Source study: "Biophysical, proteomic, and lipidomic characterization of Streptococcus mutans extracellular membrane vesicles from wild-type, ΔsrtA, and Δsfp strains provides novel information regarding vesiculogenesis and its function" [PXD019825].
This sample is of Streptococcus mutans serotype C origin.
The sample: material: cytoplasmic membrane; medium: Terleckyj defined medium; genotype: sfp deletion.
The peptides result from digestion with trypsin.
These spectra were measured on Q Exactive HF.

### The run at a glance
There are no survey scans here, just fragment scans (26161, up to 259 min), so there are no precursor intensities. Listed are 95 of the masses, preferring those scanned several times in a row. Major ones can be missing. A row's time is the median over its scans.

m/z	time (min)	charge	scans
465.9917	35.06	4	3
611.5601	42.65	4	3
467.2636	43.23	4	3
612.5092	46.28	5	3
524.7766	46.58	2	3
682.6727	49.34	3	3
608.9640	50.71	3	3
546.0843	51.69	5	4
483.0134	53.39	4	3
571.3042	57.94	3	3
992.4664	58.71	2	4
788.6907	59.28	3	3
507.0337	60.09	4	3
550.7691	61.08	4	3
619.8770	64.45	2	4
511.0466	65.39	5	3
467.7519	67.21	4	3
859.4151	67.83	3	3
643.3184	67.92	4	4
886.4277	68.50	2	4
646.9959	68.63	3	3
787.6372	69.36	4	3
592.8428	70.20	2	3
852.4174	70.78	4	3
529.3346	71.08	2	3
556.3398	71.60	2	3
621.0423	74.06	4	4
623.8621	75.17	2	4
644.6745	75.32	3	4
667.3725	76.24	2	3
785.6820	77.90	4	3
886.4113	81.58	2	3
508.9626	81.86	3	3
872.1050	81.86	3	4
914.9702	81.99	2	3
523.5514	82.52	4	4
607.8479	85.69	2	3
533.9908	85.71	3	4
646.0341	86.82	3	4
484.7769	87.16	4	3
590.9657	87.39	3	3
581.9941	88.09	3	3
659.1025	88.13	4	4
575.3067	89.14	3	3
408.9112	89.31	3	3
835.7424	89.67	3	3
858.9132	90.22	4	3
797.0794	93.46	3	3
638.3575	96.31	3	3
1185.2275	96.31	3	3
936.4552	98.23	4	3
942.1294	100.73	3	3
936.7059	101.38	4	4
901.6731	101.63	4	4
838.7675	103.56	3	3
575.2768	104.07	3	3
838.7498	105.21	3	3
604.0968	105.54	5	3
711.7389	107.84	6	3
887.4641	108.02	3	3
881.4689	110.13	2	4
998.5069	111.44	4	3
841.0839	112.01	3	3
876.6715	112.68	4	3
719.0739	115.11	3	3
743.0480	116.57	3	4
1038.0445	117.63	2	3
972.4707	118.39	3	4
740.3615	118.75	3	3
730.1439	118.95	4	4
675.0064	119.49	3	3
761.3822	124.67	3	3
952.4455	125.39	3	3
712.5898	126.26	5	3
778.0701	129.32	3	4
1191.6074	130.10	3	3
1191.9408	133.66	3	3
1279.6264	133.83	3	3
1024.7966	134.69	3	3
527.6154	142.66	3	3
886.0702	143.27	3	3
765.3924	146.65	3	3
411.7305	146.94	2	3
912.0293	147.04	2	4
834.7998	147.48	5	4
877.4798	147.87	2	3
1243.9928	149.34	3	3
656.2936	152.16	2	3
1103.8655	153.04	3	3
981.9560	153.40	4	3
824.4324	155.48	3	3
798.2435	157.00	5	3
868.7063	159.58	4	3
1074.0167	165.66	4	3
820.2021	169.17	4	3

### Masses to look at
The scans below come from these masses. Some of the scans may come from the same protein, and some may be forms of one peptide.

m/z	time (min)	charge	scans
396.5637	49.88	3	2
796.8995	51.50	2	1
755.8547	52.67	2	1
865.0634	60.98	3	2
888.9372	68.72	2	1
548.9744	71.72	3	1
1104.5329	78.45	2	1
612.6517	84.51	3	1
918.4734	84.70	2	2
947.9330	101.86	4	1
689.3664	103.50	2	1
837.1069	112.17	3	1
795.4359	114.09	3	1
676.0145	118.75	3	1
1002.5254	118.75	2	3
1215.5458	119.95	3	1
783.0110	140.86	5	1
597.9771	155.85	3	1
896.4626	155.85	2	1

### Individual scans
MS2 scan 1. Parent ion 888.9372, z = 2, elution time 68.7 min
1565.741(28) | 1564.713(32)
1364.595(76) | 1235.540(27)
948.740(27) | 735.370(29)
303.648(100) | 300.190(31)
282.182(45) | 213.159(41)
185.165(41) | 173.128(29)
Likeliest peptide: IVSIEDDNGVMQDTIK (strong)
Source protein: Nicotinate phosphoribosyltransferase (IGS65_005590, A0AAX1K0Z5)
Ion assignments: a2 (185.165); b2 (213.159); b3-H2O (282.182); b3 (300.190); y6 (735.370); y11 (1235.540); y12 (1364.595); y14 (1564.713)

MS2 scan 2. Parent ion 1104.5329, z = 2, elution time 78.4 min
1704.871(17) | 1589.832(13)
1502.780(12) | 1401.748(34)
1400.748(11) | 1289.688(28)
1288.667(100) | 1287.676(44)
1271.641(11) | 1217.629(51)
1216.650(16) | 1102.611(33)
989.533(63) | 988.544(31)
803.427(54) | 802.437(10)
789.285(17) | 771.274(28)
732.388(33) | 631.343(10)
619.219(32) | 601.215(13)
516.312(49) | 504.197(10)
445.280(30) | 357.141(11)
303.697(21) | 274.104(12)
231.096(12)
Likeliest peptide: no confident match

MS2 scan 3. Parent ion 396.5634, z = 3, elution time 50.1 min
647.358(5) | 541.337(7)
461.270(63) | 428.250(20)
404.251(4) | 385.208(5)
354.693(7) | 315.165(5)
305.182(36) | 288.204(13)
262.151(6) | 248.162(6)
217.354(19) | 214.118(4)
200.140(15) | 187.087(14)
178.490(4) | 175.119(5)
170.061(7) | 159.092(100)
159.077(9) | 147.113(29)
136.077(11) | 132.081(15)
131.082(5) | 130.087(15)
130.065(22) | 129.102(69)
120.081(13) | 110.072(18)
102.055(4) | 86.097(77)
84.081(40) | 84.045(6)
Likeliest peptide: AKIDIWGVGTK (very strong)
Source protein: Nicotinate phosphoribosyltransferase (IGS65_005590, A0AAX1K0Z5)
Ion assignments: immonium K-NH3 (84.081); immonium L/I (86.097); y1-H2O (129.102); y1-NH3 (130.087); GT-CO internal (131.082); y1 (147.113); GT internal (159.077); immonium W (159.092); b2 (200.140); GVG internal (214.118); y2 (248.162); y3 (305.182); GVGT internal (315.165); y4 (404.251); b4 (428.250); y5 (461.270); b5 (541.337); y6 (647.358)

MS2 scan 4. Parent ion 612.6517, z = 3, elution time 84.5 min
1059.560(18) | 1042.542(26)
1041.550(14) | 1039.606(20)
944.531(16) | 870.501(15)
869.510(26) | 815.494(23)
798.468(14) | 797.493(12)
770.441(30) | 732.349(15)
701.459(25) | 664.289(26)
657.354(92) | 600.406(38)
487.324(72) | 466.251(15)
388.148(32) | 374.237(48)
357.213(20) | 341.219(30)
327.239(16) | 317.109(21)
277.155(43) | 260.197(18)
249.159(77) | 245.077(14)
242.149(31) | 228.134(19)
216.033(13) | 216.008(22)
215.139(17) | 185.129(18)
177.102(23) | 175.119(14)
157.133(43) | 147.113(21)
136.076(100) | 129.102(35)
Likeliest peptide: IYASNDLDENTILNLK (very strong)
Source protein: Nicotinate phosphoribosyltransferase (IGS65_005590, A0AAX1K0Z5)
Ion assignments: y1-H2O (129.102); immonium Y (136.076); y1 (147.113); TI internal (215.139); LN internal (228.134); DE internal (245.077); a2 (249.159); y2 (260.197); b2 (277.155); SND internal (317.109); ILN internal (341.219); y3-NH3 (357.213); y3 (374.237); ASND internal (388.148); y4 (487.324); y5 (600.406); b6 (664.289); y6 (701.459); y7-H2O (797.493); y7-NH3 (798.468); y7 (815.494); y8 (944.531); y9-H2O (1041.550); y9-NH3 (1042.542); y9 (1059.560)

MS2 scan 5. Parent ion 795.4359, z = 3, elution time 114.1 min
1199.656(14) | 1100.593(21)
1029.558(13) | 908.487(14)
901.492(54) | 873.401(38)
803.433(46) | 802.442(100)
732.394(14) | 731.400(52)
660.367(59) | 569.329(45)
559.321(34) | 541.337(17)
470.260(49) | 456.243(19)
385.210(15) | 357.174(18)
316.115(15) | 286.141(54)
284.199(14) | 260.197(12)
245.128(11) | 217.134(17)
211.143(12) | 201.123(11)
Likeliest peptide: no peptide assigned

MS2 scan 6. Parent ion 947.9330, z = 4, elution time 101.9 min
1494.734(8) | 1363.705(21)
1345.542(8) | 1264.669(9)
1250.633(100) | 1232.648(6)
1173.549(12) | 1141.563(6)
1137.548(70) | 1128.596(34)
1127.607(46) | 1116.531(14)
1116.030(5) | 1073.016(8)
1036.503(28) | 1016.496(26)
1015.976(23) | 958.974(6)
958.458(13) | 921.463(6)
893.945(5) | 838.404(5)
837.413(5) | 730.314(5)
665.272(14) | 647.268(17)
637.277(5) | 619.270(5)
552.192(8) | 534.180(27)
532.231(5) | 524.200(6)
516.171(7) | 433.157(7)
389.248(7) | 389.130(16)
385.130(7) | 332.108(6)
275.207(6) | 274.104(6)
Likeliest peptide: SEGDYITFTDTDVNSLDEIDM(ox)FHPTYTYINKK (strong)
Source protein: Nicotinate phosphoribosyltransferase (IGS65_005590, A0AAX1K0Z5)
Ion assignments: b3 (274.104); y2 (275.207); DTD internal (332.108); b4 (389.130); y3 (389.248); TDTD internal (433.157); a5 (524.200); b5-H2O (534.180); b5 (552.192); a6 (637.277); b6-H2O (647.268); b6 (665.272); y13²⁺ (837.413); y14²⁺ (893.945); y15²⁺ (958.458); y16²⁺ (1015.976); y18²⁺ (1116.030); y9 (1127.607); y10 (1264.669); b12 (1345.542)

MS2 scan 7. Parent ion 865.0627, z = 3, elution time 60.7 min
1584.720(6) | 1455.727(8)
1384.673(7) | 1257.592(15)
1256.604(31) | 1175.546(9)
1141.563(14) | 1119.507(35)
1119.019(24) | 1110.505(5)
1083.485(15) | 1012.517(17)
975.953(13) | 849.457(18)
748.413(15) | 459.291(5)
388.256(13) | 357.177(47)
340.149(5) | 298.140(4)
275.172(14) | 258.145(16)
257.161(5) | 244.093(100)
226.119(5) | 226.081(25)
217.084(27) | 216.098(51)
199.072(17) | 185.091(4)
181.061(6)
Likeliest peptide: NEIASESYDEAKDEYTSTTALQK (very strong)
Source protein: Large ribosomal subunit protein bL17 (rplQ, Q8DS37)
Ion assignments: a2 (216.098); b2-H2O (226.081); b2 (244.093); y2-H2O (257.161); y2-NH3 (258.145); y2 (275.172); b3-NH3 (340.149); b3 (357.177); y3 (388.256); y4 (459.291); y7 (748.413); y8 (849.457); y9 (1012.517); y19²⁺ (1083.485); y20-NH3²⁺ (1110.505); y20²⁺ (1119.019); y10 (1141.563); y21²⁺ (1175.546); y11 (1256.604); y12 (1384.673); y13 (1455.727)

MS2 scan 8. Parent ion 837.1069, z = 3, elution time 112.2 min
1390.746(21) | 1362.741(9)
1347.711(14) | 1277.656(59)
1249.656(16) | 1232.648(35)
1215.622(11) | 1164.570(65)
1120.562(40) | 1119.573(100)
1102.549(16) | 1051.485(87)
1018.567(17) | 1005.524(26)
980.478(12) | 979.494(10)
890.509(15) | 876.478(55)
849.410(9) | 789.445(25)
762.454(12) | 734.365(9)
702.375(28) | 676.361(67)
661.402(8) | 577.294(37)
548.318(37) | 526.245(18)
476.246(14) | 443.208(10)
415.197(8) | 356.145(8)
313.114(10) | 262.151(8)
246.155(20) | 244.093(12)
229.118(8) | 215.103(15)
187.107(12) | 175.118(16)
Likeliest peptide: AMFRDLTTDLLINESIVTTEAR (very strong)
Source protein: Large ribosomal subunit protein bL17 (rplQ, Q8DS37)
Ion assignments: y1 (175.118); DL internal (229.118); NE internal (244.093); y2 (246.155); y4 (476.246); b9²⁺ (526.245); y5 (577.294); y6 (676.361); b6 (734.365); y7 (789.445); y8 (876.478); y9 (1005.524); b9 (1051.485); y10 (1119.573); b10 (1164.570); y11-NH3 (1215.622); y11 (1232.648); a11 (1249.656); b11 (1277.656); a12 (1362.741); b12 (1390.746)

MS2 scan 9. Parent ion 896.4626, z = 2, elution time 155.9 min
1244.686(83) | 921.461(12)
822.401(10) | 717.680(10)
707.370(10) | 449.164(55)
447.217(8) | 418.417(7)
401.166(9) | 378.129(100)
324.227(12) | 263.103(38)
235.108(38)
Likeliest peptide: DFDAVPLLVDIFDQGK (very strong)
Source protein: Nicotinate phosphoribosyltransferase (IGS65_005590, A0AAX1K0Z5)
Ion assignments: a2 (235.108); b2 (263.103); PLL internal (324.227); b3 (378.129); y4 (447.217); b4 (449.164); y6 (707.370); y7 (822.401); y8 (921.461); y11 (1244.686)

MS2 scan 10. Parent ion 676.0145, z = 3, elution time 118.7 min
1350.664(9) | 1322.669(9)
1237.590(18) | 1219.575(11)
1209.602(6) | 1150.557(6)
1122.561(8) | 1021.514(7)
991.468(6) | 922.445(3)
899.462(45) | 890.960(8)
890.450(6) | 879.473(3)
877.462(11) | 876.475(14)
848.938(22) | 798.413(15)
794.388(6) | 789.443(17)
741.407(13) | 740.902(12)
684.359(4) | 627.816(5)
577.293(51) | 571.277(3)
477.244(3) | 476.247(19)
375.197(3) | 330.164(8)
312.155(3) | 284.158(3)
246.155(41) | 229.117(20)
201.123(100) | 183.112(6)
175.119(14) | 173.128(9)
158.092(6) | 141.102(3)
Against scan 8, this peptide measures about 483.28 Da lighter. Shared peaks include scan 8's y1, y2, y4, y5, y7 and y8.
Likeliest peptide: DLTTDLLINESIVTTEAR with a sodium ion in place of a proton (+21.982 Da); the site is not settled (strong)
Source protein: Large ribosomal subunit protein bL17 (rplQ, Q8DS37)
Ion assignments: y1-NH3 (158.092); y1 (175.119); a2 (201.123); b2 (229.117); y2 (246.155); b3-H2O (312.155); b3 (330.164); y3 (375.197); y4 (476.247); y10²⁺ (571.277); y5 (577.293); y11²⁺ (627.816); y12²⁺ (684.359); y13²⁺ (740.902); y13²⁺ isotope (741.407); y7 (789.443); y14²⁺ (798.413); y15²⁺ (848.938); y8 (876.475); y16-H2O²⁺ (890.450); y16²⁺ (899.462); a10 (1122.561); b10 (1150.557); a11 (1209.602); b11-H2O (1219.575); b11 (1237.590); b12 (1350.664)

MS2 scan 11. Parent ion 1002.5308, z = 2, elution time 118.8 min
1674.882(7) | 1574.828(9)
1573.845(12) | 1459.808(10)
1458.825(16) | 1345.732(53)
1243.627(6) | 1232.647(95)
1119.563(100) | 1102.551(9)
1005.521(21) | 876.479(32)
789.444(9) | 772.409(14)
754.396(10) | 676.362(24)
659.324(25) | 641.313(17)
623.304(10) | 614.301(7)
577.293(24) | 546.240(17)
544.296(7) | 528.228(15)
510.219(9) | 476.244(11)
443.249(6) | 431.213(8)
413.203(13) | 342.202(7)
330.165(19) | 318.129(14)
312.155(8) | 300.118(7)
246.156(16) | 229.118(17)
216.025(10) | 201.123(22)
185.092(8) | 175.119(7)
Relative to scan 10, this peptide measures about 21.97 Da lighter. Shared peaks include scan 10's b2, b3, y1, y2, y4, y5, y7 and y8.
Likeliest peptide: DLTTDLLINESIVTTEAR (very strong)
Source protein: Large ribosomal subunit protein bL17 (rplQ, Q8DS37)
Ion assignments: y1 (175.119); a2 (201.123); b2 (229.118); y2 (246.156); TTD-H2O internal (300.118); b3-H2O (312.155); TTD internal (318.129); b3 (330.165); DLL internal (342.202); b4-H2O (413.203); b4 (431.213); TDLL internal (443.249); y4 (476.244); b5-H2O (528.228); b5 (546.240); y5 (577.293); b6-H2O (641.313); b6 (659.324); y6 (676.362); b7-H2O (754.396); b7 (772.409); y7 (789.444); y8 (876.479); y9 (1005.521); y10 (1119.563); y11 (1232.647); y12 (1345.732); y13 (1458.825); y14 (1573.845); y15 (1674.882)

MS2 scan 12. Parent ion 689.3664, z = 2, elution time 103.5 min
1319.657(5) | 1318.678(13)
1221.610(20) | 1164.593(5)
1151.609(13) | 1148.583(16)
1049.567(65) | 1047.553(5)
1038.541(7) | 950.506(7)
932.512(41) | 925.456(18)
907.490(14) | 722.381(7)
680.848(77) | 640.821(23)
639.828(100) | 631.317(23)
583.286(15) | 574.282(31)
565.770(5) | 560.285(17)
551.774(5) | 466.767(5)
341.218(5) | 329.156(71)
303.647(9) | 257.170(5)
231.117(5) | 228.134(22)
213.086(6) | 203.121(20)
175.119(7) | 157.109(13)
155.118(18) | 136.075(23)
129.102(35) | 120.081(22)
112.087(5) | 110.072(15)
Likeliest peptide: unidentified

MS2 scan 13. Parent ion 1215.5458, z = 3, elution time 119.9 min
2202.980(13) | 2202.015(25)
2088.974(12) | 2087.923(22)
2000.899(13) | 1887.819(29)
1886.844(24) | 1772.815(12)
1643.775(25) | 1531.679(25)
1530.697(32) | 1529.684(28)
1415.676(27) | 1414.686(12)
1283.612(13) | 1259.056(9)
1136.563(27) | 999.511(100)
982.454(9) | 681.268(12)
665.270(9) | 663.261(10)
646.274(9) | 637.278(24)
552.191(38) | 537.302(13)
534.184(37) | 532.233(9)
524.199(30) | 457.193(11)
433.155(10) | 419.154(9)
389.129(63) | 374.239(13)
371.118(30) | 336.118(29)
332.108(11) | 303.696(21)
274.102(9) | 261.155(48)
Relative to scan 6, the neutral mass is about 144.09 Da lighter. Recurring here: scan 6's b3, b4, b5 and b6.
Likeliest peptide: SEGDYITFTDTDVNSLDEIDMFHPTYTYINK (strong)
Source protein: Nicotinate phosphoribosyltransferase (IGS65_005590, A0AAX1K0Z5)
Ion assignments: y2 (261.155); b3 (274.102); DTD internal (332.108); GDY internal (336.118); b4-H2O (371.118); y3 (374.239); b4 (389.129); TDTD internal (433.155); a5 (524.199); b5-H2O (534.184); y4 (537.302); b5 (552.191); a6 (637.278); b6 (665.270); y8 (999.511); y9 (1136.563); y11 (1414.686); y12 (1529.684); y12 isotope (1530.697); y15 (1886.844)

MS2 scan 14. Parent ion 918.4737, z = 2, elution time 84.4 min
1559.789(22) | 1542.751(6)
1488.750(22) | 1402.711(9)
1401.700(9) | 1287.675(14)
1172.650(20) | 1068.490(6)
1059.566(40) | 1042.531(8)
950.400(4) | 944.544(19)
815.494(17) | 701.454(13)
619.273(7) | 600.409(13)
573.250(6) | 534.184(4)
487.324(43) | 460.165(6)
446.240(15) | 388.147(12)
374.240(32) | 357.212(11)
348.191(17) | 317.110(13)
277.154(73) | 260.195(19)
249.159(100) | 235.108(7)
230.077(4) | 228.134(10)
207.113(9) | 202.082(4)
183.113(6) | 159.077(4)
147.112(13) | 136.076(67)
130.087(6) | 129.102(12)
Same neutral mass as scan 4, in a different charge state and at about the same time. The peaks in common include that scan's y2, y3, y4, y5, y6, y7, y8 and y9.
Likeliest peptide: IYASNDLDENTILNLK (very strong)
Source protein: Nicotinate phosphoribosyltransferase (IGS65_005590, A0AAX1K0Z5)
Ion assignments: y1-H2O (129.102); y1-NH3 (130.087); immonium Y (136.076); y1 (147.112); AS internal (159.077); SN internal (202.082); YA-CO internal (207.113); LN internal (228.134); ND internal (230.077); YA internal (235.108); a2 (249.159); y2 (260.195); b2 (277.154); SND internal (317.110); b3 (348.191); y3-NH3 (357.212); y3 (374.240); ASND internal (388.147); DENT internal (460.165); y4 (487.324); y5 (600.409); y6 (701.454); y7 (815.494); y8 (944.544); y9-NH3 (1042.531); y9 (1059.566); y10 (1172.650); y11 (1287.675); y13 (1488.750); y14-NH3 (1542.751); y14 (1559.789)

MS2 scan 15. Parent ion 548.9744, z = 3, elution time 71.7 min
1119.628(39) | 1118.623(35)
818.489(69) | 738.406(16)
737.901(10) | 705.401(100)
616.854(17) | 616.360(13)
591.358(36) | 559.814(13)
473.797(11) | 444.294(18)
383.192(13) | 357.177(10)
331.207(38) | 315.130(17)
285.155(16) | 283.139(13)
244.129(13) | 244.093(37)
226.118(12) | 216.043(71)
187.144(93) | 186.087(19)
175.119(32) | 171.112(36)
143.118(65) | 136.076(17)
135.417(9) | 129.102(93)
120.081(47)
Likeliest peptide: VANELGDKINFLGVR (very strong)
Source protein: Nicotinate phosphoribosyltransferase (IGS65_005590, A0AAX1K0Z5)
Ion assignments: immonium F (120.081); a2 (143.118); b2 (171.112); y1 (175.119); AN internal (186.087); NE internal (244.093); DK internal (244.129); b3 (285.155); ANE internal (315.130); y3 (331.207); NEL internal (357.177); y4 (444.294); y8²⁺ (473.797); y10²⁺ (559.814); y5 (591.358); y11²⁺ (616.360); y6 (705.401); y13²⁺ (737.901); y13²⁺ isotope (738.406); y7 (818.489); y10 (1118.623); y10 isotope (1119.628)

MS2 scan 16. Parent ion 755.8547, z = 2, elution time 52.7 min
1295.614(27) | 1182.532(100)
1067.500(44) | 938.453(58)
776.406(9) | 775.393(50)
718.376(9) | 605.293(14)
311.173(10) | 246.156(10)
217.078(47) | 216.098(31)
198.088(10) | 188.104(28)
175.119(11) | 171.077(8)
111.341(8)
Likeliest peptide: unidentified

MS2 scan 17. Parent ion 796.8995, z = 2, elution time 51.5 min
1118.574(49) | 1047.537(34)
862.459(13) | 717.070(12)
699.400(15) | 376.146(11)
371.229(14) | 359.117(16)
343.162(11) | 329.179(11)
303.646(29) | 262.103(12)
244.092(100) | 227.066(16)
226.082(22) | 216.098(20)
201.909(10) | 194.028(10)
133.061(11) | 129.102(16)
Likeliest peptide: KEISQLYNAAVNEN (very strong)
Source protein: Pseudouridine synthase (rluB, Q8DSR0)
Ion assignments: y1 (133.061); SQ internal (216.098); y2-H2O (244.092); y2 (262.103); ISQ internal (329.179); VNE internal (343.162); y3-NH3 (359.117); b3 (371.229); y3 (376.146); b6 (699.400); b7 (862.459); b9 (1047.537); b10 (1118.574)

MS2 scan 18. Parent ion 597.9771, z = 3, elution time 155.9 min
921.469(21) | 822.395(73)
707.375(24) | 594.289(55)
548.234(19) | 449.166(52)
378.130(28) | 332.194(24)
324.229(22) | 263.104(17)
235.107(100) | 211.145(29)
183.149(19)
The same neutral mass as scan 9, in a different charge state and at about the same time. Recurring here: that scan's b2, b3, b4, y6, y7 and y8.
Likeliest peptide: DFDAVPLLVDIFDQGK (very strong)
Source protein: Nicotinate phosphoribosyltransferase (IGS65_005590, A0AAX1K0Z5)
Ion assignments: PL-CO internal (183.149); PL internal (211.145); a2 (235.107); b2 (263.104); PLL internal (324.229); y3 (332.194); b3 (378.130); b4 (449.166); b5 (548.234); y5 (594.289); y6 (707.375); y7 (822.395); y8 (921.469)

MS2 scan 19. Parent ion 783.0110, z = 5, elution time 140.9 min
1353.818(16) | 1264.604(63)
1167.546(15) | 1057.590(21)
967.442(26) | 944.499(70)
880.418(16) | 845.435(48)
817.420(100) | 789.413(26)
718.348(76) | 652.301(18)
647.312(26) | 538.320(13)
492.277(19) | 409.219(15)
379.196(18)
Likeliest peptide: VRD(me)FDAVPLLVDIFDQGKLVYTQPSLSDIQDYAR (very weak); alternatively VRDFD(me)AVPLLVDIFDQGKLVYTQPSLSDIQDYAR (very weak); alternatively VR(me)DFDAVPLLVDIFDQGKLVYTQPSLSDIQDYAR (very weak)
The peaks do not settle the modification site.
Source protein: Nicotinate phosphoribosyltransferase (IGS65_005590, A0AAX1K0Z5), if the peptide is right
Ion assignments, assuming the first: y3 (409.219); PLLVD internal (538.320); b5 (647.312); y5 (652.301); b6 (718.348); b7 (817.420); y7 (880.418); b25³⁺ (944.499); y8 (967.442); y10 (1167.546); y11 (1264.604)

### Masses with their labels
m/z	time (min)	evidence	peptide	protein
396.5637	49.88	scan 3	AKIDIWGVGTK	Nicotinate phosphoribosyltransferase (A0AAX1K0Z5)
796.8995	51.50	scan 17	KEISQLYNAAVNEN	rluB
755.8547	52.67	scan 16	no label	-
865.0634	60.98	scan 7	NEIASESYDEAKDEYTSTTALQK	rplQ
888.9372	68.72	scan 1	IVSIEDDNGVMQDTIK	Nicotinate phosphoribosyltransferase (A0AAX1K0Z5)
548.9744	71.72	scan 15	VANELGDKINFLGVR	Nicotinate phosphoribosyltransferase (A0AAX1K0Z5)
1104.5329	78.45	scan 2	no label	-
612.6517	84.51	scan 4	IYASNDLDENTILNLK	Nicotinate phosphoribosyltransferase (A0AAX1K0Z5)
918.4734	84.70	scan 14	IYASNDLDENTILNLK	Nicotinate phosphoribosyltransferase (A0AAX1K0Z5)
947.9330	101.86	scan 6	SEGDYITFTDTDVNSLDEIDM(ox)FHPTYTYINKK	Nicotinate phosphoribosyltransferase (A0AAX1K0Z5)
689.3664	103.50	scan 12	no label	-
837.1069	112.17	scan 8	AMFRDLTTDLLINESIVTTEAR	rplQ
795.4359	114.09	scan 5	no label	-
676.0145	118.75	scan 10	DLTTDLLINESIVTTEAR plus a sodium ion in place of a proton (+21.982 Da), site not determined	rplQ
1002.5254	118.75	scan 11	DLTTDLLINESIVTTEAR	rplQ
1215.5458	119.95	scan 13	SEGDYITFTDTDVNSLDEIDMFHPTYTYINK	Nicotinate phosphoribosyltransferase (A0AAX1K0Z5)
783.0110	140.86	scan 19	VRD(me)FDAVPLLVDIFDQGKLVYTQPSLSDIQDYAR (only a guess)	Nicotinate phosphoribosyltransferase (A0AAX1K0Z5), if the peptide is right
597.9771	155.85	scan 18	DFDAVPLLVDIFDQGK	Nicotinate phosphoribosyltransferase (A0AAX1K0Z5)
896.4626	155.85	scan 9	DFDAVPLLVDIFDQGK	Nicotinate phosphoribosyltransferase (A0AAX1K0Z5)

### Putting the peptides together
- Scans 1, 3, 4, 6, 9, 13, 14, 15 and 18: 7 peptides of Nicotinate phosphoribosyltransferase (IGS65_005590, A0AAX1K0Z5). These scans cover residues 244-258, 285-300, 304-314, 330-345, 372-403 and 406-421 of its 486 residues. Scan 19 may belong here too.
- Scans 7, 8, 10 and 11: 3 peptides of Large ribosomal subunit protein bL17 (rplQ, Q8DS37). These scans cover residues 15-36 and 68-90 of its 128 residues.